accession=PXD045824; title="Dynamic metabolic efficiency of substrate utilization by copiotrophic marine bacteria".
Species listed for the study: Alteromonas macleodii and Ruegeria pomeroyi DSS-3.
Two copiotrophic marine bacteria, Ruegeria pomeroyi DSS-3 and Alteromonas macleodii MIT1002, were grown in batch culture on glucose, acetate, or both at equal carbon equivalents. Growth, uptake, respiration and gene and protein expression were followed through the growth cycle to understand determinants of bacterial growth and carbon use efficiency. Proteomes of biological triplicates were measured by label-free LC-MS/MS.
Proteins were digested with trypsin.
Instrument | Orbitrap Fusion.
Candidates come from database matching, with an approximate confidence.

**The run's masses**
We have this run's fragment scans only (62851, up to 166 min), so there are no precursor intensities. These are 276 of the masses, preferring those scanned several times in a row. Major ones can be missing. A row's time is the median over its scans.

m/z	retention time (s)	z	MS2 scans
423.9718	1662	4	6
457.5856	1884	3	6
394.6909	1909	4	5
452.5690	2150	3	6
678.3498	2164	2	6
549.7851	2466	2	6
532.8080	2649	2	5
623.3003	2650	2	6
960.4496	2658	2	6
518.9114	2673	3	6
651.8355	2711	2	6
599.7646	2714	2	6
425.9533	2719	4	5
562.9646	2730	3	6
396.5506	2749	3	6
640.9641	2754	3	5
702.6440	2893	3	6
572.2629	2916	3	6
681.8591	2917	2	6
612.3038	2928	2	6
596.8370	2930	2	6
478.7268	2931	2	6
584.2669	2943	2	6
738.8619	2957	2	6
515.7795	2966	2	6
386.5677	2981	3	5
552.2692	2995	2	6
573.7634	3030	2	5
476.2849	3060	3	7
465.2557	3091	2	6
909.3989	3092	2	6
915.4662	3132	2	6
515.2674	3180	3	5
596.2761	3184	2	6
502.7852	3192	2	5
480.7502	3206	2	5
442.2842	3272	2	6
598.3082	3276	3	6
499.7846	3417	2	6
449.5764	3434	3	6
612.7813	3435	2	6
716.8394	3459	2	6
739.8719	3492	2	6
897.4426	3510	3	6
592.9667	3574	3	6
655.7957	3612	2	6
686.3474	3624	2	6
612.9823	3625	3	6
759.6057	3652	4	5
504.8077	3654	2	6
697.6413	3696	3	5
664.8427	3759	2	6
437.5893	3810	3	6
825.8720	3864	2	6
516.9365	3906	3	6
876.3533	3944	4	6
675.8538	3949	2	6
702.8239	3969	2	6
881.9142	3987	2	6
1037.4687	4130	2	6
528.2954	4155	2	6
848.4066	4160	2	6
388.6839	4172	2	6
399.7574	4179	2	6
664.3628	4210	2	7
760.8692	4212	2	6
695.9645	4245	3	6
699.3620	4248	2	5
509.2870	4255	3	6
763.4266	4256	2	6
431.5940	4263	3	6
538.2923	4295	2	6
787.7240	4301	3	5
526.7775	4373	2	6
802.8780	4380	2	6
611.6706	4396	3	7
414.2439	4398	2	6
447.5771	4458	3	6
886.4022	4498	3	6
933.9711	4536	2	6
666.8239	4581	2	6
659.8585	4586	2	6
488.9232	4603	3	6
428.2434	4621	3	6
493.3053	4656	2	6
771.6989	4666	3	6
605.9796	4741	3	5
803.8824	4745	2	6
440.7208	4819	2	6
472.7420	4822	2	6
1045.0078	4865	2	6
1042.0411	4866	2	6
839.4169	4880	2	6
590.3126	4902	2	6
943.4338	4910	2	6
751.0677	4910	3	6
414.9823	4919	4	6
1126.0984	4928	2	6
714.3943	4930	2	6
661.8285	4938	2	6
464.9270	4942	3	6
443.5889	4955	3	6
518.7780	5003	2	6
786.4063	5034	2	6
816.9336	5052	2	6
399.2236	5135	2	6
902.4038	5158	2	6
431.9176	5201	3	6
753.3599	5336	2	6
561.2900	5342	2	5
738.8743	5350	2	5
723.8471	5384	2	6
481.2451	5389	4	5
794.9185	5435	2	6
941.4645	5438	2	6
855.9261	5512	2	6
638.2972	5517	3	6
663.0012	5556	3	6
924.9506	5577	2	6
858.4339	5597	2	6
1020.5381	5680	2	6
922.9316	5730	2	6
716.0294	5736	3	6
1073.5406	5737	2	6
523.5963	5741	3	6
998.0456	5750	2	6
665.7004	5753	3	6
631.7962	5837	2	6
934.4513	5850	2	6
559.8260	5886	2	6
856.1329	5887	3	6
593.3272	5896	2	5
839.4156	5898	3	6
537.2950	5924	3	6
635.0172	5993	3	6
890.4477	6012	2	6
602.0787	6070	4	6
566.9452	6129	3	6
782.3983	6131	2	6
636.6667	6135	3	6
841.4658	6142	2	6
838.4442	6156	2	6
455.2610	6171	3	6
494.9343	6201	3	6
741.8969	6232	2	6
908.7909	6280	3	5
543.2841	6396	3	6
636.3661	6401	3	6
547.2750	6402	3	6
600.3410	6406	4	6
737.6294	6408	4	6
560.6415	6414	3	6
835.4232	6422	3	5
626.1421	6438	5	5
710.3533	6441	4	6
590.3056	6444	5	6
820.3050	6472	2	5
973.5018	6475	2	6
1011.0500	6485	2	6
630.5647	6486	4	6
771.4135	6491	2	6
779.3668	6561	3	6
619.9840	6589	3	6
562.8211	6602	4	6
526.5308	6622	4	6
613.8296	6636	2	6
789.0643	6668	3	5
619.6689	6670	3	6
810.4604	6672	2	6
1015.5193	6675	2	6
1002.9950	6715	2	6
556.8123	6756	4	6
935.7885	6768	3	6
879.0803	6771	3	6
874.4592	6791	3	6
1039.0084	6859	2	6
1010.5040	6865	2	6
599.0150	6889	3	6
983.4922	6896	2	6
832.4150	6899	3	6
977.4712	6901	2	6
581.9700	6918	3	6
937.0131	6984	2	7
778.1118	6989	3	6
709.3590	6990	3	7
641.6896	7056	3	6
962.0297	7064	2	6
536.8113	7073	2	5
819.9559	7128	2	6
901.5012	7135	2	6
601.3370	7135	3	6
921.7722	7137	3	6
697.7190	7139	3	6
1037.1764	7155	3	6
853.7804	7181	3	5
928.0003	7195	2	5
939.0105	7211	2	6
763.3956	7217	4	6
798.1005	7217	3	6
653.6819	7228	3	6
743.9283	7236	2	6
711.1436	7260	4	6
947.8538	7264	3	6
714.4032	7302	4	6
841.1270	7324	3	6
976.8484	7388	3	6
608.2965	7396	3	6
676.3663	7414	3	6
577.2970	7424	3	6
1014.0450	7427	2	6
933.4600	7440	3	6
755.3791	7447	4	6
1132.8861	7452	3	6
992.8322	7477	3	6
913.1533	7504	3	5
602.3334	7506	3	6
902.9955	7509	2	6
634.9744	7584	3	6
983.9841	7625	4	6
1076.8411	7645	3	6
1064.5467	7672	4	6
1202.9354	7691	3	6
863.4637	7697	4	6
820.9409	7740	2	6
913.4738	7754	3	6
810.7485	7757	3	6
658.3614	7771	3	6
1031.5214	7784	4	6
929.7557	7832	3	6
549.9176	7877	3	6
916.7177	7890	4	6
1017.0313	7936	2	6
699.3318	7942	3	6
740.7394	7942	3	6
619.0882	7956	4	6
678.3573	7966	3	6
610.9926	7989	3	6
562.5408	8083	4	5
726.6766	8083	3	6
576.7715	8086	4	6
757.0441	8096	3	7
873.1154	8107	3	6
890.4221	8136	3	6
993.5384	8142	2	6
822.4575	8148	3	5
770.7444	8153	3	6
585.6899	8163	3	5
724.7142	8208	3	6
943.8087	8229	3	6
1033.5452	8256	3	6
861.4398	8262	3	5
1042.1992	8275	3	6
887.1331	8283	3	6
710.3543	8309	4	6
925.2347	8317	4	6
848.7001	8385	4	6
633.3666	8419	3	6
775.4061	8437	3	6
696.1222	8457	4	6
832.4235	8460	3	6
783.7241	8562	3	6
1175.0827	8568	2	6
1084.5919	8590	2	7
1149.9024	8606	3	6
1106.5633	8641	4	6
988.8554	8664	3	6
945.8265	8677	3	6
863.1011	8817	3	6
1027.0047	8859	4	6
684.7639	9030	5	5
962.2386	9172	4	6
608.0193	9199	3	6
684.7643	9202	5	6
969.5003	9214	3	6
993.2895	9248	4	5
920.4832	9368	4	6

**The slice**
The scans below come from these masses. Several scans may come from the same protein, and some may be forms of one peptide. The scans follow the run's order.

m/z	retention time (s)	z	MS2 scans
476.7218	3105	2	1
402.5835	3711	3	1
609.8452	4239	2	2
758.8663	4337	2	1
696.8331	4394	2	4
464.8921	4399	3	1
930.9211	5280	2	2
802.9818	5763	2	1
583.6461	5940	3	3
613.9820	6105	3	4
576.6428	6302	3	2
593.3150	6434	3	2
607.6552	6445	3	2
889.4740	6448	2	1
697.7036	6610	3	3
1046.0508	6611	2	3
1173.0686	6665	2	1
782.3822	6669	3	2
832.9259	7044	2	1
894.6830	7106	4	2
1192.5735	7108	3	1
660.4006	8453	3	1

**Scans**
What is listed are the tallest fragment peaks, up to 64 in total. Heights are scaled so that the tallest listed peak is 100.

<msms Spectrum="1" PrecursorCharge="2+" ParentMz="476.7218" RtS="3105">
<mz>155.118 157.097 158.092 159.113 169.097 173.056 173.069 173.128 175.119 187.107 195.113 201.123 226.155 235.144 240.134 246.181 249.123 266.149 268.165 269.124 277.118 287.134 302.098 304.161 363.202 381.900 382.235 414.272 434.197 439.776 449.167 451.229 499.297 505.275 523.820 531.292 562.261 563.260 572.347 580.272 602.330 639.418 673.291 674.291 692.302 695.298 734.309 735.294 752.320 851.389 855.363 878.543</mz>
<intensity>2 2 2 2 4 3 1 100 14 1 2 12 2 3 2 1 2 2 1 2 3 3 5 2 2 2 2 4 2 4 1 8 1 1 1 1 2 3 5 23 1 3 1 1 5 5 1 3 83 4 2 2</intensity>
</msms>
Leading candidate: TVGDEFER
Estimated probability: 99%
Ions assigned: 175.119 [y1+], 304.161 [y2+], 451.229 [y3+], 580.272 [y4+], 695.298 [y5+], 752.320 [y6+], 851.389 [y7+], 201.123 [b2+], 158.092 [y1-NH3+], 287.134 [y2-NH3+], 562.261 [y4-H2O+], 734.309 [y6-H2O+], 735.294 [y6-NH3+], 240.134 [b3-H2O+], 173.128 [a2+], 157.097 [internal VG], 173.056 [internal GD], 249.123 [internal EF-CO], 277.118 [internal EF], 302.098 [internal GDE], 449.167 [internal GDEF]

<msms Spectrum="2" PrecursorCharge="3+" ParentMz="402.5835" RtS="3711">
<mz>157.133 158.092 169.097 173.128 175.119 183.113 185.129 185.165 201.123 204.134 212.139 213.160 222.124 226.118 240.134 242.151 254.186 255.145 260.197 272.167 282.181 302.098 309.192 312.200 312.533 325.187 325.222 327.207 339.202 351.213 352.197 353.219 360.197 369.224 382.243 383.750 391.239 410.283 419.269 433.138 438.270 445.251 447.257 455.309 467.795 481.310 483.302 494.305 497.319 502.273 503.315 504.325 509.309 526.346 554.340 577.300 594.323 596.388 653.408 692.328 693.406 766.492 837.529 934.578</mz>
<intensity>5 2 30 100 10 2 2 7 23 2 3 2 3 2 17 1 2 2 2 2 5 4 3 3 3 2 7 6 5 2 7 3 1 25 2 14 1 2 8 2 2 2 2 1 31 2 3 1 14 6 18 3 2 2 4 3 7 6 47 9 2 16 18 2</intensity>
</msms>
Leading candidate: SIAPAIGVKPPR
Estimated probability: 99%
Ions assigned: 175.119 [y1+], 369.224 [y3+], 497.319 [y4+], 596.388 [y5+], 653.408 [y6+], 327.207 [y6++], 766.492 [y7+], 383.750 [y7++], 312.200 [y9+++], 503.315 [y10++], 201.123 [b2+], 934.578 [b10+], 158.092 [y1-NH3+], 255.145 [y2-NH3+], 351.213 [y3-H2O+], 352.197 [y3-NH3+], 183.113 [b2-H2O+], 173.128 [a2+], 157.133 [internal IA-CO], 169.097 [internal AP], 185.129 [internal IA], 240.134 [internal APA], 242.151 [internal AIG], 282.181 [internal IAP], 325.222 [internal VKP], 339.202 [internal PAIG], 353.219 [internal IAPA], 382.243 [internal GVKP], 438.270 [internal PAIGV], 312.533 [y9+++ iso1]

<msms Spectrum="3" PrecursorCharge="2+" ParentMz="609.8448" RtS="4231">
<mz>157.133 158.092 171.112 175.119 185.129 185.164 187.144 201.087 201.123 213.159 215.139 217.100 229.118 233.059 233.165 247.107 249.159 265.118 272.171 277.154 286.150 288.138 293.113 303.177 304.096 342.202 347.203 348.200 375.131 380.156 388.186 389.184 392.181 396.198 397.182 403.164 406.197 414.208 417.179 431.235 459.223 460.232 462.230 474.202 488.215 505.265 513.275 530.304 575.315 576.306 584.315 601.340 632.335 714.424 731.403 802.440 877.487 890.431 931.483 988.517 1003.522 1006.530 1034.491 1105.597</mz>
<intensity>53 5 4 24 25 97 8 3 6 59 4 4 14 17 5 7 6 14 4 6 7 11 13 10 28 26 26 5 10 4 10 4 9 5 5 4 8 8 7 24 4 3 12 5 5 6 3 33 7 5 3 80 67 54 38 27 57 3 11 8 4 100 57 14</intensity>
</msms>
Leading candidate: IVEYLAVQQR
Estimated probability: 99%
Ions assigned: 175.119 [y1+], 303.177 [y2+], 431.235 [y3+], 530.304 [y4+], 601.340 [y5+], 714.424 [y6+], 877.487 [y7+], 1006.530 [y8+], 1105.597 [y9+], 213.159 [b2+], 342.202 [b3+], 505.265 [b4+], 158.092 [y1-NH3+], 286.150 [y2-NH3+], 414.208 [y3-NH3+], 513.275 [y4-NH3+], 584.315 [y5-NH3+], 988.517 [y8-H2O+], 185.164 [a2+], 157.133 [internal LA-CO], 171.112 [internal AV], 185.129 [internal LA], 201.123 [internal VE-CO], 229.118 [internal VE], 249.159 [internal YL-CO], 265.118 [internal EY-CO], 277.154 [internal YL], 293.113 [internal EY], 388.186 [internal EYL-H2O], 392.181 [internal VEY], 406.197 [internal EYL]

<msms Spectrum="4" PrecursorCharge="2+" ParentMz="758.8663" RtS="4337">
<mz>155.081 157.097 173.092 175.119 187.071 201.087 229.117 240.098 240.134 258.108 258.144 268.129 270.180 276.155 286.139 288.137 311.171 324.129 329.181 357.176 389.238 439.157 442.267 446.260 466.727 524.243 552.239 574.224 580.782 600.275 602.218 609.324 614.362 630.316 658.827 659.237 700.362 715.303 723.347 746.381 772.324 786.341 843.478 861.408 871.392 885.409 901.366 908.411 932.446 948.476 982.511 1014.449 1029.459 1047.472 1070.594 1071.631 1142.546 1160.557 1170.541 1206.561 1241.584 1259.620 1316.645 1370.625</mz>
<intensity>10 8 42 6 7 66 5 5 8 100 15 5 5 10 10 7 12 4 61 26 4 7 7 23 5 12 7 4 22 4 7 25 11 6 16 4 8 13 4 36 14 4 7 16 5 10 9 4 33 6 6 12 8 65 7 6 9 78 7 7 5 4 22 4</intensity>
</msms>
Leading candidate: AEGVLDADHYGLEK
Estimated probability: 99%
Ions assigned: 276.155 [y2+], 389.238 [y3+], 446.260 [y4+], 609.324 [y5+], 746.381 [y6+], 861.408 [y7+], 932.446 [y8+], 466.727 [y8++], 1047.472 [y9+], 524.243 [y9++], 1160.557 [y10+], 580.782 [y10++], 1259.620 [y11+], 630.316 [y11++], 1316.645 [y12+], 658.827 [y12++], 723.347 [y13++], 201.087 [b2+], 258.108 [b3+], 357.176 [b4+], 908.411 [b9+], 1241.584 [b12+], 1370.625 [b13+], 258.144 [y2-H2O+], 1029.459 [y9-H2O+], 1142.546 [y10-H2O+], 240.098 [b3-H2O+], 173.092 [a2+], 329.181 [a4+], 157.097 [internal GV], 187.071 [internal EG], 229.117 [internal LD], 268.129 [internal EGV-H2O], 270.180 [internal GVL], 286.139 [internal EGV], 324.129 [internal ADH], 439.157 [internal DADH]

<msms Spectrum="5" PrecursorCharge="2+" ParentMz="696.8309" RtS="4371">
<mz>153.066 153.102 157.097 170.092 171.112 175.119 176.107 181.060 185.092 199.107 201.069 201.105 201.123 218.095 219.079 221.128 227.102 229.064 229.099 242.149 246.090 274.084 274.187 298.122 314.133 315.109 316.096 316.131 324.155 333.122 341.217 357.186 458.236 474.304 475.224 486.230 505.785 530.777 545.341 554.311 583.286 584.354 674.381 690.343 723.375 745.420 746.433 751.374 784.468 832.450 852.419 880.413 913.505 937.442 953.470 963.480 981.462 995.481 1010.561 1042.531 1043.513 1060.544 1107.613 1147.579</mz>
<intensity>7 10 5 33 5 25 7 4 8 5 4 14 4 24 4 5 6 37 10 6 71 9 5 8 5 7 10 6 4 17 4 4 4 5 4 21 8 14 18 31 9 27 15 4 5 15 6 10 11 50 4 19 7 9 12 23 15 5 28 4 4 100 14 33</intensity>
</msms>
Leading candidate: NMSPMSAEATVVR
Estimated probability: 99%
Ions assigned: 175.119 [y1+], 274.187 [y2+], 474.304 [y4+], 545.341 [y5+], 674.381 [y6+], 745.420 [y7+], 832.450 [y8+], 1060.544 [y10+], 530.777 [y10++], 1147.579 [y11+], 246.090 [b2+], 333.122 [b3+], 1042.531 [y10-H2O+], 1043.513 [y10-NH3+], 229.064 [b2-NH3+], 315.109 [b3-H2O+], 316.096 [b3-NH3+], 218.095 [a2+], 157.097 [internal SP-CO], 185.092 [internal SP], 201.069 [internal MS-H2O], 201.105 [internal PM-CO], 201.123 [internal TV], 219.079 [internal MS], 229.099 [internal PM], 298.122 [internal MSP-H2O], 316.131 [internal MSP]

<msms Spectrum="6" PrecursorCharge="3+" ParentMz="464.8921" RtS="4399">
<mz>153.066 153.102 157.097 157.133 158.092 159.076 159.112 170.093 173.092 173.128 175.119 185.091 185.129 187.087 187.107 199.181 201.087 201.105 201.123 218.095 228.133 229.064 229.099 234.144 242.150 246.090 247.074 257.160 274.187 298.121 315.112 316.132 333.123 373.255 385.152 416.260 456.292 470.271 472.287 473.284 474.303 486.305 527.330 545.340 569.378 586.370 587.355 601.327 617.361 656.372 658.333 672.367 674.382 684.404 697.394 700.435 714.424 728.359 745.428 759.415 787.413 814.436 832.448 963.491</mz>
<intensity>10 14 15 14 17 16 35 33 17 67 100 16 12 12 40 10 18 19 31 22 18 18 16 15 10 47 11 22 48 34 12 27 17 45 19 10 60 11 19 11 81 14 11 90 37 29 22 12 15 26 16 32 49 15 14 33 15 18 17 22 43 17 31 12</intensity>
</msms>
The same neutral mass as scan 5, in a different charge state and at about the same time. The peaks in common include scan 5's b2+, b3+, y1+, y2+, y4+, y5+, y6+ and y8+.
Leading candidate: NMSPMSAEATVVR
Estimated probability: 99%
Ions assigned: 175.119 [y1+], 274.187 [y2+], 373.255 [y3+], 474.303 [y4+], 545.340 [y5+], 674.382 [y6+], 832.448 [y8+], 963.491 [y9+], 246.090 [b2+], 333.123 [b3+], 158.092 [y1-NH3+], 257.160 [y2-NH3+], 456.292 [y4-H2O+], 527.330 [y5-H2O+], 656.372 [y6-H2O+], 814.436 [y8-H2O+], 229.064 [b2-NH3+], 315.112 [b3-H2O+], 218.095 [a2+], 157.097 [internal SP-CO], 159.076 [internal SA], 173.092 [internal AT], 173.128 [internal TV-CO], 185.091 [internal SP], 201.087 [internal AE], 201.105 [internal PM-CO], 201.123 [internal TV], 229.099 [internal PM], 298.121 [internal MSP-H2O], 316.132 [internal MSP]

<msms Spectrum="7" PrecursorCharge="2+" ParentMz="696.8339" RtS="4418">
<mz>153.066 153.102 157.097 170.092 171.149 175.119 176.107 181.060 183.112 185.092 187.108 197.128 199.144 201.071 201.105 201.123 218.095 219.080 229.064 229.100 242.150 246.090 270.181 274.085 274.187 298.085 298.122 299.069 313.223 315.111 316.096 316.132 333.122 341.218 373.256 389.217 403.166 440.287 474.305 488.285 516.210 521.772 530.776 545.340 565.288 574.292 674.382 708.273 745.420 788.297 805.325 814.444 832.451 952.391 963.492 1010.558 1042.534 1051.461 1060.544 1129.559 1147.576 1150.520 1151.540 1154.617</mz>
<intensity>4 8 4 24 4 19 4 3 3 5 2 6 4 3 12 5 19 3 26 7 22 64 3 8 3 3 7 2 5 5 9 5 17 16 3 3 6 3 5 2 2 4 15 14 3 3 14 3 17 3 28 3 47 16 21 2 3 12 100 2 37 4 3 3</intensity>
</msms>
The same neutral mass as scan 6, in a different charge state and at about the same time. The peaks in common include scan 6's y1+, y2+, y3+, y4+, y5+, y6+, y8+ and y9+.
Leading candidate: NMSPMSAEATVVR
Estimated probability: 99%
Ions assigned: 175.119 [y1+], 274.187 [y2+], 373.256 [y3+], 474.305 [y4+], 545.340 [y5+], 674.382 [y6+], 745.420 [y7+], 832.451 [y8+], 963.492 [y9+], 1060.544 [y10+], 530.776 [y10++], 1147.576 [y11+], 574.292 [y11++], 246.090 [b2+], 333.122 [b3+], 814.444 [y8-H2O+], 1042.534 [y10-H2O+], 521.772 [y10-H2O++], 1129.559 [y11-H2O+], 565.288 [y11-H2O++], 229.064 [b2-NH3+], 315.111 [b3-H2O+], 316.096 [b3-NH3+], 218.095 [a2+], 157.097 [internal SP-CO], 171.149 [internal VV-CO], 183.112 [internal TV-H2O], 185.092 [internal SP], 199.144 [internal VV], 201.071 [internal MS-H2O], 201.105 [internal PM-CO], 201.123 [internal TV], 219.080 [internal MS], 229.100 [internal PM], 298.122 [internal MSP-H2O], 316.132 [internal MSP], 403.166 [internal SPMS], 516.210 [internal PMSAE]

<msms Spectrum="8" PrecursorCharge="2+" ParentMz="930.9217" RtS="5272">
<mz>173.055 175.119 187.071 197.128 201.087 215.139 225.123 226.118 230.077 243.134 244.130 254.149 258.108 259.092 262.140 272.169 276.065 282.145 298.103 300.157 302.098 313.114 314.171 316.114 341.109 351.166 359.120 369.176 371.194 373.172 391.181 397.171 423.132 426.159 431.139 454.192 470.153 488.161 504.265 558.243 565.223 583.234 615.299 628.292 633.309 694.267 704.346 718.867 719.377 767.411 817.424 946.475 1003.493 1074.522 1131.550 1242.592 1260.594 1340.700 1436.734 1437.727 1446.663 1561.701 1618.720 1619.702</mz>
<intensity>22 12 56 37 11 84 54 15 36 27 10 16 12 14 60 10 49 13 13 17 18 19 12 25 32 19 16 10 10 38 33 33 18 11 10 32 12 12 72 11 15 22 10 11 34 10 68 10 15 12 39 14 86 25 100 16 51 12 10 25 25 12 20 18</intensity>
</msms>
Leading candidate: ELGDGEEGAGEIAELEDK
Estimated probability: 99%
Ions assigned: 262.140 [y2+], 391.181 [y3+], 504.265 [y4+], 633.309 [y5+], 704.346 [y6+], 817.424 [y7+], 946.475 [y8+], 1003.493 [y9+], 1074.522 [y10+], 1131.550 [y11+], 1260.594 [y12+], 1446.663 [y14+], 1561.701 [y15+], 1618.720 [y16+], 243.134 [b2+], 300.157 [b3+], 244.130 [y2-H2O+], 373.172 [y3-H2O+], 615.299 [y5-H2O+], 1242.592 [y12-H2O+], 225.123 [b2-H2O+], 282.145 [b3-H2O+], 397.171 [b4-H2O+], 454.192 [b5-H2O+], 583.234 [b6-H2O+], 215.139 [a2+], 173.055 [internal GD], 187.071 [internal GE], 201.087 [internal AE], 230.077 [internal GDG], 258.108 [internal EGA], 259.092 [internal EE], 298.103 [internal GEE-H2O], 302.098 [internal DGE], 314.171 [internal EIA], 316.114 [internal GEE], 359.120 [internal GDGE], 371.194 [internal AGEI], 431.139 [internal DGEE]

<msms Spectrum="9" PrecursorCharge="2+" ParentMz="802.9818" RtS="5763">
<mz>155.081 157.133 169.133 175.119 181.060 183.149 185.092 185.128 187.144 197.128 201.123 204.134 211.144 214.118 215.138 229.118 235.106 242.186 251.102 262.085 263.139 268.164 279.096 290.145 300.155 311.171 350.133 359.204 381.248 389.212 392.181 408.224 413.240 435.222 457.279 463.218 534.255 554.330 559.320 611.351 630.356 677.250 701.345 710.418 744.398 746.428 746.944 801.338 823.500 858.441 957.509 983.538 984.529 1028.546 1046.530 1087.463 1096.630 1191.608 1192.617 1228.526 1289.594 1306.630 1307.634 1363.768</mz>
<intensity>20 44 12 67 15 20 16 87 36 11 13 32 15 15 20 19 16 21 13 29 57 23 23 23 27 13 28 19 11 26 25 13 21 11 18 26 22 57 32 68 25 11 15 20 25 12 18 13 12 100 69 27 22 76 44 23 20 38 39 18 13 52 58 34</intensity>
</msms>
Leading candidate: LKGPILC[+57.0215]LVGPPGVGK
Estimated probability: 99%
Ions assigned: 204.134 [y2+], 457.279 [y5+], 554.330 [y6+], 611.351 [y7+], 710.418 [y8+], 823.500 [y9+], 983.538 [y10+], 1096.630 [y11+], 1363.768 [y14+], 746.428 [y15++], 242.186 [b2+]
Looks chimeric with: LAIDYAVNNAGIVDR/2 at m/z 802.42, with 175.119 [y1+], 185.128 [b2+], 290.145 [y2+], 389.212 [y3+], 413.240 [b4+], 559.320 [y5+], 630.356 [y6+], 744.398 [y7+], 858.441 [y8+], 957.509 [y9+], 1028.546 [y10+], 1191.608 [y11+], 1306.630 [y12+]

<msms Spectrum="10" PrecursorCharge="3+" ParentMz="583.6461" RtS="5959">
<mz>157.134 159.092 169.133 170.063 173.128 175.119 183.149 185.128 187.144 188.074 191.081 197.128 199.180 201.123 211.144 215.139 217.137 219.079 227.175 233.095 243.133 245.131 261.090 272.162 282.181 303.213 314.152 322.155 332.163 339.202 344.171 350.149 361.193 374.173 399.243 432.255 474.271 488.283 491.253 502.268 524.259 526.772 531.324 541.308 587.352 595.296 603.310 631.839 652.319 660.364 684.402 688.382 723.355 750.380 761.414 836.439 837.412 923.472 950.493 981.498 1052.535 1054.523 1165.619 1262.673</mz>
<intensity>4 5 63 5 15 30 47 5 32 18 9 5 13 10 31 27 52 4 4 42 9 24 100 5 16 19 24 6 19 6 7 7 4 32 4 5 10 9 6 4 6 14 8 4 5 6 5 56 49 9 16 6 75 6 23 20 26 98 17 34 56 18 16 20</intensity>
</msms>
Leading candidate: MEIIPLAGYTEVEKR
Estimated probability: 99%
Ions assigned: 175.119 [y1+], 303.213 [y2+], 432.255 [y3+], 531.324 [y4+], 660.364 [y5+], 761.414 [y6+], 981.498 [y8+], 491.253 [y8++], 1052.535 [y9+], 526.772 [y9++], 1165.619 [y10+], 1262.673 [y11+], 631.839 [y11++], 688.382 [y12++], 261.090 [b2+], 374.173 [b3+], 233.095 [a2+], 282.181 [internal PLA], 339.202 [internal PLAG], 502.268 [internal PLAGY], 603.310 [internal PLAGYT]

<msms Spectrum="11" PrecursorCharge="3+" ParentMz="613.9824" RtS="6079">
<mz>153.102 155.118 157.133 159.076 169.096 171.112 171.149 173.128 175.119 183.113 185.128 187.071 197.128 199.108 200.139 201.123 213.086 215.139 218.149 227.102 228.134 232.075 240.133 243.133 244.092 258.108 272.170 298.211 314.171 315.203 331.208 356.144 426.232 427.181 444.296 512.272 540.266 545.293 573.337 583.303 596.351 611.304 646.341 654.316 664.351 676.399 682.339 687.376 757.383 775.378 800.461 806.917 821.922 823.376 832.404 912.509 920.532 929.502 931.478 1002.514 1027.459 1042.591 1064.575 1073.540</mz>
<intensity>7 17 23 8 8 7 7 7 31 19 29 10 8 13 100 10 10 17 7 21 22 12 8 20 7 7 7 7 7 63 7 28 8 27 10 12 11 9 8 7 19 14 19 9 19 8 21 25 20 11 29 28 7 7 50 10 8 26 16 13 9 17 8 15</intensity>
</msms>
Leading candidate: NIPEEALAAVGETTEPAK
Estimated probability: 99%
Ions assigned: 218.149 [y2+], 315.203 [y3+], 545.293 [y5+], 646.341 [y6+], 775.378 [y7+], 832.404 [y8+], 931.478 [y9+], 1002.514 [y10+], 1073.540 [y11+], 806.917 [y16++], 228.134 [b2+], 654.316 [b6+], 201.123 [y2-NH3+], 426.232 [y4-H2O+], 757.383 [y7-H2O+], 200.139 [a2+], 314.171 [internal EAL], 356.144 [internal PEE], 427.181 [internal PEEA], 540.266 [internal PEEAL], 611.304 [internal PEEALA]
Looks chimeric with: LALELNEIGVR/2 at m/z 613.86, with 175.119 [y1+], 185.128 [b2+], 298.211 [b3+], 331.208 [y3+], 444.296 [y4+], 573.337 [y5+], 687.376 [y6+], 800.461 [y7+], 929.502 [y8+], 1042.591 [y9+]

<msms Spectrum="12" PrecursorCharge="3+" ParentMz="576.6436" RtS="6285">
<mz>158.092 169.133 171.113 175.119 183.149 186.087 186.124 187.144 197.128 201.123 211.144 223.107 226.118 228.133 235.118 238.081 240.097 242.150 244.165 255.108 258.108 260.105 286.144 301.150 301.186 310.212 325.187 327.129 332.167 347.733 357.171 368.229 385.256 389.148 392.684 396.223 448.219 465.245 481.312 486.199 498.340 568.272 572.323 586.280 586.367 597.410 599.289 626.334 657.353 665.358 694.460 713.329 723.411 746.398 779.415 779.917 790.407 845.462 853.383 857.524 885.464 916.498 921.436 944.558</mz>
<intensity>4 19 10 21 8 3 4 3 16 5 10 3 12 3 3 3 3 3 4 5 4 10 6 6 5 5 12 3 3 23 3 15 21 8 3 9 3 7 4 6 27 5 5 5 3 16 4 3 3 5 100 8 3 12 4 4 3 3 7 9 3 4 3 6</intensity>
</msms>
Leading candidate: MQEPLNASYPVLPLR
Estimated probability: 99%
Ions assigned: 175.119 [y1+], 385.256 [y3+], 498.340 [y4+], 597.410 [y5+], 694.460 [y6+], 347.733 [y6++], 857.524 [y7+], 944.558 [y8+], 260.105 [b2+], 389.148 [b3+], 486.199 [b4+], 599.289 [b5+], 713.329 [b6+], 158.092 [y1-NH3+], 368.229 [y3-NH3+], 481.312 [y4-NH3+], 853.383 [b8-H2O+], 169.133 [internal PV-CO], 183.149 [internal PL-CO], 186.087 [internal NA], 197.128 [internal PV], 211.144 [internal PL], 228.133 [internal LN], 240.097 [internal QE-H2O], 258.108 [internal QE], 310.212 [internal PVL], 325.187 [internal PLN], 396.223 [internal PLNA]

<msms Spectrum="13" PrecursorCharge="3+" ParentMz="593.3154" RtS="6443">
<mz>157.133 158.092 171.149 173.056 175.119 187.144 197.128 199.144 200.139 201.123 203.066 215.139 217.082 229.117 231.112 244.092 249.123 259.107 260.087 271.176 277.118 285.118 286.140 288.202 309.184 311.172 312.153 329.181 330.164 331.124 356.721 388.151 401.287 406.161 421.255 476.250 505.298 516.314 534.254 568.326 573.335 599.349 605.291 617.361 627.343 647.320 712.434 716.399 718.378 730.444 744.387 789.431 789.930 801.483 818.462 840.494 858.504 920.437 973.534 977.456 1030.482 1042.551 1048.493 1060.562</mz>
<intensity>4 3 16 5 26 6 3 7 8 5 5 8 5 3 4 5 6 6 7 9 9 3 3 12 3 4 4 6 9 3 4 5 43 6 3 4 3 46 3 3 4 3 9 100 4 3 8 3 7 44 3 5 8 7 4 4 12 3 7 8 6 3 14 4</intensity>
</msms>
Leading candidate: AKEFELSDGALTDIIR
Estimated probability: 99%
Ions assigned: 175.119 [y1+], 288.202 [y2+], 401.287 [y3+], 516.314 [y4+], 617.361 [y5+], 309.184 [y5++], 730.444 [y6+], 801.483 [y7+], 858.504 [y8+], 973.534 [y9+], 1060.562 [y10+], 200.139 [b2+], 329.181 [b3+], 476.250 [b4+], 605.291 [b5+], 718.378 [b6+], 920.437 [b8+], 977.456 [b9+], 1048.493 [b10+], 158.092 [y1-NH3+], 271.176 [y2-NH3+], 599.349 [y5-H2O+], 712.434 [y6-H2O+], 356.721 [y6-H2O++], 840.494 [y8-H2O+], 1042.551 [y10-H2O+], 311.172 [b3-H2O+], 312.153 [b3-NH3+], 1030.482 [b10-H2O+], 173.056 [internal DG], 187.144 [internal LT-CO], 197.128 [internal LT-H2O], 201.123 [internal LS], 203.066 [internal SD], 215.139 [internal LT], 217.082 [internal TD], 229.117 [internal DI], 244.092 [internal DGA], 249.123 [internal EF-CO], 259.107 [internal EF-H2O], 260.087 [internal SDG], 277.118 [internal EF], 330.164 [internal ELS], 331.124 [internal SDGA], 388.151 [internal EFE-H2O], 406.161 [internal EFE], 534.254 [internal KEFE]

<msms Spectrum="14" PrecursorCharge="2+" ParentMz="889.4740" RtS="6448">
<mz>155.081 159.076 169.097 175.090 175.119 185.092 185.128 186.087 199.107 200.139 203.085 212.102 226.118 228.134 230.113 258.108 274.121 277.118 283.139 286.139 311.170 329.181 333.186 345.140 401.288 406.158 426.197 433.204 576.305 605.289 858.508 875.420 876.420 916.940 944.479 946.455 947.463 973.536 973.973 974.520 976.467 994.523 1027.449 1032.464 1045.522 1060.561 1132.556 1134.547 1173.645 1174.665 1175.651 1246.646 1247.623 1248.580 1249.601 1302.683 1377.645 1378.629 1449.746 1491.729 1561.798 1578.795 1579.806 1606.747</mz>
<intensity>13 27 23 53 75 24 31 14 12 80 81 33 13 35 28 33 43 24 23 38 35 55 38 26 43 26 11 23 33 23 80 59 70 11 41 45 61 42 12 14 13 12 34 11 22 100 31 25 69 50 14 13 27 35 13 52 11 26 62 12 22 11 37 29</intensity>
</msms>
Same neutral mass as scan 13, at another charge and at about the same time. The peaks in common include that scan's b2+, b3+, b5+, y1+, y3+, y8+, y9+ and y10+.
Leading candidate: AKEFELSDGALTDIIR
Estimated probability: 90%
Ions assigned: 175.119 [y1+], 401.288 [y3+], 858.508 [y8+], 973.536 [y9+], 1060.561 [y10+], 1173.645 [y11+], 1302.683 [y12+], 1449.746 [y13+], 1578.795 [y14+], 200.139 [b2+], 329.181 [b3+], 605.289 [b5+], 1377.645 [b13+], 1561.798 [y14-NH3+], 311.170 [b3-H2O+], 406.158 [internal EFE]

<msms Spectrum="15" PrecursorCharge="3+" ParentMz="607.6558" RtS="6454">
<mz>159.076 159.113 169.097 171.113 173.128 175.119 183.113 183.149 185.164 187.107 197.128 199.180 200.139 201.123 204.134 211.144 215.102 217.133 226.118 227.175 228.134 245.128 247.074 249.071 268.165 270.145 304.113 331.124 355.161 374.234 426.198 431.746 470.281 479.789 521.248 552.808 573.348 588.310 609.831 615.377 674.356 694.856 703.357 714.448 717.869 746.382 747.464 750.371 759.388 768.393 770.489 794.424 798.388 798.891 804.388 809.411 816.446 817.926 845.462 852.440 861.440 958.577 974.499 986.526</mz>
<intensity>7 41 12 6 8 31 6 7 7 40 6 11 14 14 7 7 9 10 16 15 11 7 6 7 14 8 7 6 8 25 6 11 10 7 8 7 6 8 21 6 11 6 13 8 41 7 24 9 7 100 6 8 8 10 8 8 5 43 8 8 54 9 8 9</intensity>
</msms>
Leading candidate: VSVTSENLEDFLGVRR
Estimated probability: 99%
Ions assigned: 175.119 [y1+], 747.464 [y6+], 374.234 [y6++], 431.746 [y7++], 552.808 [y9++], 609.831 [y10++], 674.356 [y11++], 717.869 [y12++], 768.393 [y13++], 817.926 [y14++], 861.440 [y15++], 187.107 [b2+], 470.281 [y4-NH3+], 845.462 [y7-NH3+], 974.499 [y8-NH3+], 759.388 [y13-H2O++], 809.411 [y14-NH3++], 852.440 [y15-H2O++], 169.097 [b2-H2O+], 268.165 [b3-H2O+], 159.113 [a2+], 171.113 [internal LG], 173.128 [internal VT-CO], 183.113 [internal VT-H2O], 200.139 [internal NL-CO], 201.123 [internal VT], 228.134 [internal NL], 331.124 [internal SEN]

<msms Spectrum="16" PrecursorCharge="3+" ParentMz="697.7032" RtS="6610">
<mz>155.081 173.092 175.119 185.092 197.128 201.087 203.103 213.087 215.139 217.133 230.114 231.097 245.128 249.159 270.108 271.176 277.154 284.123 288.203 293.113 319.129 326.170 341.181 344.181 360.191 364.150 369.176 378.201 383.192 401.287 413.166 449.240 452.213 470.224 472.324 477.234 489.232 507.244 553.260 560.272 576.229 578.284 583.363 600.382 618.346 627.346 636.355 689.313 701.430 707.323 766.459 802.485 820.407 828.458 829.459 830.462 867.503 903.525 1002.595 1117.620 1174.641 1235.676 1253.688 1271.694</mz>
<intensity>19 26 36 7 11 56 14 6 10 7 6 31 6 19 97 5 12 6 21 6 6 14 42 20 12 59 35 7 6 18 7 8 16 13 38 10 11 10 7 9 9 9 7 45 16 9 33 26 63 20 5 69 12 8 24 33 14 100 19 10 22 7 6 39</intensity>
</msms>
Leading candidate: AEYLTEIPGDVTTTQALIR
Estimated probability: 99%
Ions assigned: 175.119 [y1+], 288.203 [y2+], 401.287 [y3+], 472.324 [y4+], 600.382 [y5+], 701.430 [y6+], 802.485 [y7+], 903.525 [y8+], 1002.595 [y9+], 1117.620 [y10+], 1174.641 [y11+], 1271.694 [y12+], 636.355 [y12++], 201.087 [b2+], 364.150 [b3+], 477.234 [b4+], 578.284 [b5+], 707.323 [b6+], 820.407 [b7+], 271.176 [y2-NH3+], 1253.688 [y12-H2O+], 627.346 [y12-H2O++], 560.272 [b5-H2O+], 689.313 [b6-H2O+], 173.092 [a2+], 449.240 [a4+], 155.081 [internal PG], 185.092 [internal TT-H2O], 197.128 [internal LT-H2O], 203.103 [internal TT], 213.087 [internal TE-H2O], 215.139 [internal LT], 230.114 [internal TQ], 231.097 [internal TE], 249.159 [internal YL-CO], 270.108 [internal PGD], 277.154 [internal YL], 293.113 [internal EY], 326.170 [internal LTE-H2O], 344.181 [internal LTE], 360.191 [internal YLT-H2O], 369.176 [internal PGDV], 378.201 [internal YLT], 383.192 [internal IPGD], 470.224 [internal PGDVT], 507.244 [internal EYLT]

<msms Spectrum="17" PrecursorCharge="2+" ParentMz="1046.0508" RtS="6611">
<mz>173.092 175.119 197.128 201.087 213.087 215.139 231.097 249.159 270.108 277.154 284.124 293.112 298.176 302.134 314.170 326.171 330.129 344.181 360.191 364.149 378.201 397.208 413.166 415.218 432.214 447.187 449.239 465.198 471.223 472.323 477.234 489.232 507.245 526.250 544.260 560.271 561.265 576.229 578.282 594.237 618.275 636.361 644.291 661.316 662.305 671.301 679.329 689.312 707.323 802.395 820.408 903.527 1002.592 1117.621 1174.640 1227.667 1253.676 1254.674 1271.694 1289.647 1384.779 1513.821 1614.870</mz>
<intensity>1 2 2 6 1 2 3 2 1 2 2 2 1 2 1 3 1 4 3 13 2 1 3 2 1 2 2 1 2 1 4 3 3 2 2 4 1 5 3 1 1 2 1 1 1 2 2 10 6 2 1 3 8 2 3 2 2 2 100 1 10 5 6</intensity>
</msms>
The same neutral mass as scan 16, at another charge and at about the same time. The peaks in common include that scan's b7+, y1+, y4+, y8+, y9+, y10+, y11+ and y12+.
Leading candidate: AEYLTEIPGDVTTTQALIR
Estimated probability: 99%
Ions assigned: 175.119 [y1+], 472.323 [y4+], 903.527 [y8+], 1002.592 [y9+], 1117.621 [y10+], 1174.640 [y11+], 1271.694 [y12+], 1384.779 [y13+], 1513.821 [y14+], 1614.870 [y15+], 201.087 [b2+], 364.149 [b3+], 477.234 [b4+], 578.282 [b5+], 707.323 [b6+], 820.408 [b7+], 1253.676 [y12-H2O+], 1254.674 [y12-NH3+], 560.271 [b5-H2O+], 689.312 [b6-H2O+], 802.395 [b7-H2O+], 173.092 [a2+], 449.239 [a4+], 679.329 [a6+], 197.128 [internal LT-H2O], 213.087 [internal TE-H2O], 215.139 [internal LT], 231.097 [internal TE], 249.159 [internal YL-CO], 270.108 [internal PGD], 277.154 [internal YL], 293.112 [internal EY], 326.171 [internal LTE-H2O], 344.181 [internal LTE], 360.191 [internal YLT-H2O], 378.201 [internal YLT], 397.208 [internal EIPG], 507.245 [internal EYLT]

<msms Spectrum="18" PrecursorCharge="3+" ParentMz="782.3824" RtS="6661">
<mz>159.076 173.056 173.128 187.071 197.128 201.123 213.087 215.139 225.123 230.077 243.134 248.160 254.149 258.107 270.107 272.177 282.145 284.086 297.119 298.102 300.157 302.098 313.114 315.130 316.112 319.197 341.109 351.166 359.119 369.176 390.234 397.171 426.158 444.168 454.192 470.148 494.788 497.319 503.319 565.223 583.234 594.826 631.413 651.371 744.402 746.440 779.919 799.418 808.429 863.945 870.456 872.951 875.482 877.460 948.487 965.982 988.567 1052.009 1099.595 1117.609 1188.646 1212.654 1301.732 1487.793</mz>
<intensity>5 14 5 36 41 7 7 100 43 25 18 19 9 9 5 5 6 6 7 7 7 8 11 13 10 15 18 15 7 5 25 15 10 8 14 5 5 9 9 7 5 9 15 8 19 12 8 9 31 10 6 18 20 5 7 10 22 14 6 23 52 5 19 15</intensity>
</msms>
Against scan 8, the neutral mass is about 484.30 Da heavier. The peaks in common include that scan's b2+ and b3+. Shifted by that mass: scan 8's y2+ to 746.440 (y7+ here), y3+ to 875.482 (y8+ here), y4+ to 988.567 (y9+ here), y5+ to 1117.609 (y10+ here), y6+ to 1188.646 (y11+ here).
Leading candidate: ELGDGEEGAGEIAELEDKIAATK
Estimated probability: 99%
Ions assigned: 248.160 [y2+], 319.197 [y3+], 390.234 [y4+], 503.319 [y5+], 631.413 [y6+], 746.440 [y7+], 875.482 [y8+], 988.567 [y9+], 494.788 [y9++], 1117.609 [y10+], 1188.646 [y11+], 594.826 [y11++], 1301.732 [y12+], 651.371 [y12++], 1487.793 [y14+], 744.402 [y14++], 779.919 [y15++], 808.429 [y16++], 872.951 [y17++], 965.982 [y19++], 1052.009 [y21++], 243.134 [b2+], 300.157 [b3+], 1099.595 [y10-H2O+], 799.418 [y16-H2O++], 863.945 [y17-H2O++], 225.123 [b2-H2O+], 282.145 [b3-H2O+], 397.171 [b4-H2O+], 454.192 [b5-H2O+], 583.234 [b6-H2O+], 215.139 [a2+], 159.076 [internal GE-CO], 173.056 [internal GD], 187.071 [internal GE], 230.077 [internal GDG], 258.107 [internal EGA], 284.086 [internal DGE-H2O], 298.102 [internal GEE-H2O], 302.098 [internal DGE], 315.130 [internal EGAG], 316.112 [internal GEE], 359.119 [internal GDGE]

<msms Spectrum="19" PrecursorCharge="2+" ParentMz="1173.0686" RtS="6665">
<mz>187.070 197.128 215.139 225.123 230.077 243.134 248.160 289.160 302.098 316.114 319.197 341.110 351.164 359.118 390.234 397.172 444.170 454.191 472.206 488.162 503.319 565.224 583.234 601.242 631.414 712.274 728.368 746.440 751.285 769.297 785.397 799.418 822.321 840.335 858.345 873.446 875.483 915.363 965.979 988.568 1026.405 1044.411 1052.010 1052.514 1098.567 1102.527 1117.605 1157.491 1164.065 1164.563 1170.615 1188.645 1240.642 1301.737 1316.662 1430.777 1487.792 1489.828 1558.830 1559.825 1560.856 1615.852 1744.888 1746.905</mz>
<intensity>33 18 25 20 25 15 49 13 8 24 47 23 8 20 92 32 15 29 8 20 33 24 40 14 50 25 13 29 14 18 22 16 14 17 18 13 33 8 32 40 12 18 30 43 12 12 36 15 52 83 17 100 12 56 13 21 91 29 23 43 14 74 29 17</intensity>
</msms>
Same neutral mass as scan 18, at another charge and at about the same time. Recurring here: that scan's y8+, y9+, y10+, y11+, y12+, y14+, y19++ and y21++.
Leading candidate: ELGDGEEGAGEIAELEDKIAATK
Estimated probability: 99%
Ions assigned: 248.160 [y2+], 319.197 [y3+], 390.234 [y4+], 503.319 [y5+], 631.414 [y6+], 746.440 [y7+], 875.483 [y8+], 988.568 [y9+], 1117.605 [y10+], 1188.645 [y11+], 1301.737 [y12+], 1430.777 [y13+], 1487.792 [y14+], 1558.830 [y15+], 1615.852 [y16+], 1744.888 [y17+], 965.979 [y19++], 1052.010 [y21++], 243.134 [b2+], 472.206 [b5+], 601.242 [b6+], 858.345 [b9+], 915.363 [b10+], 1044.411 [b11+], 1157.491 [b12+], 799.418 [y16-H2O++], 225.123 [b2-H2O+], 397.172 [b4-H2O+], 454.191 [b5-H2O+], 583.234 [b6-H2O+], 712.274 [b7-H2O+], 769.297 [b8-H2O+], 840.335 [b9-H2O+], 1026.405 [b11-H2O+], 215.139 [a2+], 1164.065 [precursor-H2O++], 1164.563 [precursor-NH3++], 187.070 [internal GE], 230.077 [internal GDG], 302.098 [internal DGE], 316.114 [internal GEE], 359.118 [internal GDGE], 1052.514 [y21++ iso1], 1559.825 [y15+ iso1]

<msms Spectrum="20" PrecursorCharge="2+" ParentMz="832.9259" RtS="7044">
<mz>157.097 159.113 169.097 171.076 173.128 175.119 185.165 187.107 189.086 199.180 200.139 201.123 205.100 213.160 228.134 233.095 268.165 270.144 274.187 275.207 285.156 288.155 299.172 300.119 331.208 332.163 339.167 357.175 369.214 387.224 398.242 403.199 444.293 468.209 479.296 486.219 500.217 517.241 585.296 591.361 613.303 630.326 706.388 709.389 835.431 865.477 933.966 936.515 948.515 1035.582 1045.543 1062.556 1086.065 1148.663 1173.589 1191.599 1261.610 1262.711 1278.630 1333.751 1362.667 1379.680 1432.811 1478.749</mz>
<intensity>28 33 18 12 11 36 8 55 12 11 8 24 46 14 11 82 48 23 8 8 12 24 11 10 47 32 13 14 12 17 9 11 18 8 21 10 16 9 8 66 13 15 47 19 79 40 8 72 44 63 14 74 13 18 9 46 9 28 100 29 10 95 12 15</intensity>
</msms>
Relative to scan 15, this peptide measures about 156.11 Da lighter. Shared peaks include that scan's b2+ and y1+. Moved by the same mass: that scan's y6+ to 591.361 (y5+ here).
Leading candidate: VSVTSENLEDFLGVR
Estimated probability: 99%
Ions assigned: 175.119 [y1+], 274.187 [y2+], 331.208 [y3+], 444.293 [y4+], 591.361 [y5+], 706.388 [y6+], 835.431 [y7+], 948.515 [y8+], 1062.556 [y9+], 1191.599 [y10+], 1278.630 [y11+], 1379.680 [y12+], 1478.749 [y13+], 187.107 [b2+], 387.224 [b4+], 1173.589 [y10-H2O+], 1261.610 [y11-NH3+], 169.097 [b2-H2O+], 268.165 [b3-H2O+], 369.214 [b4-H2O+], 159.113 [a2+], 157.097 [internal GV], 171.076 [internal TS-H2O], 173.128 [internal VT-CO], 189.086 [internal TS], 200.139 [internal NL-CO], 201.123 [internal VT], 228.134 [internal NL], 270.144 [internal SVT-H2O], 288.155 [internal SVT], 339.167 [internal ENL-H2O], 357.175 [internal ENL], 486.219 [internal ENLE]
Looks chimeric with: TMVANLVAGVTEGFKK/2 at m/z 832.96, with 233.095 [b2+], 275.207 [y2+], 332.163 [b3+], 403.199 [b4+], 479.296 [y4+], 517.241 [b5+], 630.326 [b6+], 709.389 [y6+], 865.477 [y8+], 936.515 [y9+], 1035.582 [y10+], 1148.663 [y11+], 1262.711 [y12+], 1333.751 [y13+], 1432.811 [y14+]

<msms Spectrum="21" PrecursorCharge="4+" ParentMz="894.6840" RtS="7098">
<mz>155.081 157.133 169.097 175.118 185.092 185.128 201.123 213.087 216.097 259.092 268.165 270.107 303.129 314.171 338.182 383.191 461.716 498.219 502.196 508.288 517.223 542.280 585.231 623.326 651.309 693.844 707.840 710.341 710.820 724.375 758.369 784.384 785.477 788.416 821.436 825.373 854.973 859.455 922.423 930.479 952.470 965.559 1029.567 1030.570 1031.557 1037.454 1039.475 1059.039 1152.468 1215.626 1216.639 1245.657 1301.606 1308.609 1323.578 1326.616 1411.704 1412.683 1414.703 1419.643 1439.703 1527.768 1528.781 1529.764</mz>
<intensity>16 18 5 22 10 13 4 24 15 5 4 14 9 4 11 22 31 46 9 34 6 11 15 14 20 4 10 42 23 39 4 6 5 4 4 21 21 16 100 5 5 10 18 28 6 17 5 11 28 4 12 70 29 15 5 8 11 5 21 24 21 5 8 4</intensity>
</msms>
Leading candidate: ALEEVMQEDKQILLSSQVDPGIDDPDSDGIYR
Estimated probability: 99%
Ions assigned: 175.118 [y1+], 338.182 [y2+], 508.288 [y4+], 710.341 [y6+], 825.373 [y7+], 922.423 [y8+], 461.716 [y8++], 1037.454 [y9+], 1152.468 [y10+], 1419.643 [y13+], 185.128 [b2+], 314.171 [b3+], 542.280 [b5+], 1301.606 [b11+], 651.309 [b11++], 1414.703 [b12+], 707.840 [b12++], 1527.768 [b13+], 157.133 [a2+], 155.081 [internal PG], 185.092 [internal DP-CO], 201.123 [internal LS], 213.087 [internal DP], 216.097 [internal SQ], 259.092 [internal EE], 268.165 [internal PGI], 270.107 [internal DPG], 303.129 [internal SSQ], 383.191 [internal DPGI], 498.219 [internal PGIDD], 1528.781 [b13+ iso1]

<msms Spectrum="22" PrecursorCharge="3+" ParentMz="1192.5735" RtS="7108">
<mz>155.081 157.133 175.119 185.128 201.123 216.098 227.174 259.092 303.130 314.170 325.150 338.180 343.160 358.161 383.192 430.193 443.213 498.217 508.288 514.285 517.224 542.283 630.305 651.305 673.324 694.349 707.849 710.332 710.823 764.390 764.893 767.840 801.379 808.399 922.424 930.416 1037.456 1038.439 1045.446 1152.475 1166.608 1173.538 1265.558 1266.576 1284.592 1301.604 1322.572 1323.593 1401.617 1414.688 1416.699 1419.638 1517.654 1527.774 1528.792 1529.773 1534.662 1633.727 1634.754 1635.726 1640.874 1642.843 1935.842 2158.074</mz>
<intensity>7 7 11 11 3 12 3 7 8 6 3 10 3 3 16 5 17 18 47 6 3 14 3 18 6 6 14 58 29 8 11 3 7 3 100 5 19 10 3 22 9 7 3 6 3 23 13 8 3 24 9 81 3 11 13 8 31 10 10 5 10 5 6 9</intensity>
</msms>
Same neutral mass as scan 21, in a different charge state and at about the same time. The peaks in common include scan 21's b13+, y1+, y2+, y4+, y8+, y9+, y10+ and y13+.
Leading candidate: ALEEVMQEDKQILLSSQVDPGIDDPDSDGIYR
Estimated probability: 99%
Ions assigned: 175.119 [y1+], 338.180 [y2+], 508.288 [y4+], 922.424 [y8+], 1037.456 [y9+], 1152.475 [y10+], 1265.558 [y11+], 1322.572 [y12+], 1419.638 [y13+], 710.332 [y13++], 1534.662 [y14+], 767.840 [y14++], 1633.727 [y15+], 1935.842 [y18+], 185.128 [b2+], 314.170 [b3+], 443.213 [b4+], 542.283 [b5+], 673.324 [b6+], 801.379 [b7+], 930.416 [b8+], 1045.446 [b9+], 1173.538 [b10+], 1301.604 [b11+], 651.305 [b11++], 1414.688 [b12+], 707.849 [b12++], 1527.774 [b13+], 764.390 [b13++], 1640.874 [b14+], 1401.617 [y13-H2O+], 1517.654 [y14-NH3+], 1284.592 [b11-NH3+], 157.133 [a2+], 514.285 [a5+], 155.081 [internal PG], 201.123 [internal LS], 216.098 [internal SQ], 227.174 [internal IL], 259.092 [internal EE], 303.130 [internal SSQ], 343.160 [internal QVD], 358.161 [internal EEV], 383.192 [internal DPGI], 430.193 [internal SQVD], 498.217 [internal PGIDD], 764.893 [b13++ iso1]

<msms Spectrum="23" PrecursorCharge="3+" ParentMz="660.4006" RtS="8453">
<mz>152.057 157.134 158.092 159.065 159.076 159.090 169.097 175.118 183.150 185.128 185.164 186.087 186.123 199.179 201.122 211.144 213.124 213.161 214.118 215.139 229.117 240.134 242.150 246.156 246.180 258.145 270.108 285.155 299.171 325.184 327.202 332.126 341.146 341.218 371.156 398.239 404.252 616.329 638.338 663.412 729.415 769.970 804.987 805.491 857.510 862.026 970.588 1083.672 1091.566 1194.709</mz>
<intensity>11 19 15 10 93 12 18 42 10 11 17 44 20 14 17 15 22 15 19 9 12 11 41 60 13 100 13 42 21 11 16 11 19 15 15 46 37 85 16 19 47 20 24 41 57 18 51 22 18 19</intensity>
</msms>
Leading candidate: TGVLANVLQLLKLPDGTVK
Estimated probability: 99%
Ions assigned: 246.180 [y2+], 404.252 [y4+], 616.329 [y6+], 729.415 [y7+], 857.510 [y8+], 970.588 [y9+], 1083.672 [y10+], 804.987 [y15++], 159.076 [b2+], 258.145 [b3+], 1194.709 [y11-NH3+], 240.134 [b3-H2O+], 157.134 [internal LA-CO], 158.092 [internal AN-CO], 183.150 [internal LP-CO], 185.128 [internal LA], 185.164 [internal VL-CO], 186.087 [internal AN], 186.123 [internal NV-CO], 201.122 [internal TV], 211.144 [internal LP], 213.161 [internal VL], 214.118 [internal NV], 242.150 [internal LQ], 270.108 [internal PDG], 285.155 [internal ANV], 299.171 [internal LAN], 327.202 [internal NVL], 341.218 [internal VLQ], 371.156 [internal PDGT], 398.239 [internal VLAN], 805.491 [y15++ iso1]

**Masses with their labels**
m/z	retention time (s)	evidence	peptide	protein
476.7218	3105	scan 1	TVGDEFER	lon
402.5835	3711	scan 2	SIAPAIGVKPPR	lon
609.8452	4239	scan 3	IVEYLAVQQR	lon
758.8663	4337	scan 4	AEGVLDADHYGLEK	lon
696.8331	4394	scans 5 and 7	NMSPMSAEATVVR	lon
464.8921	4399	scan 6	NMSPMSAEATVVR	lon
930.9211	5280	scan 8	ELGDGEEGAGEIAELEDK	lon
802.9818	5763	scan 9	LKGPILC[+57.0215]LVGPPGVGK	lon
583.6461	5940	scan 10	MEIIPLAGYTEVEKR	lon
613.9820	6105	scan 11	NIPEEALAAVGETTEPAK	lon
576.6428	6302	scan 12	MQEPLNASYPVLPLR	lon
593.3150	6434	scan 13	AKEFELSDGALTDIIR	lon
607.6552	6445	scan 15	VSVTSENLEDFLGVRR	lon
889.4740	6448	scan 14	AKEFELSDGALTDIIR	lon
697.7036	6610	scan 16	AEYLTEIPGDVTTTQALIR	lon
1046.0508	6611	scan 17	AEYLTEIPGDVTTTQALIR	lon
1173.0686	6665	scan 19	ELGDGEEGAGEIAELEDKIAATK	lon
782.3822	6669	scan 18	ELGDGEEGAGEIAELEDKIAATK	lon
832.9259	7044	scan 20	VSVTSENLEDFLGVR	lon
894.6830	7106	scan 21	ALEEVMQEDKQILLSSQVDPGIDDPDSDGIYR	lon
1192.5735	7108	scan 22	ALEEVMQEDKQILLSSQVDPGIDDPDSDGIYR	lon
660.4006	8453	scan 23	TGVLANVLQLLKLPDGTVK	lon

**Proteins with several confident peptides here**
- Scans 1, 2, 3, 4, 5, 6, 7, 8, 9, 10, 11, 12, 13, 14, 15, 16, 17, 18, 19, 20, 21, 22 and 23: 17 peptides of Lon protease (lon, Q5LQ83). These scans cover residues 1-15, 37-87, 112-138, 145-162, 238-260, 278-290, 314-327, 332-341, 345-360, 483-497, 516-531, 565-580 and 644-655 of its 803 residues.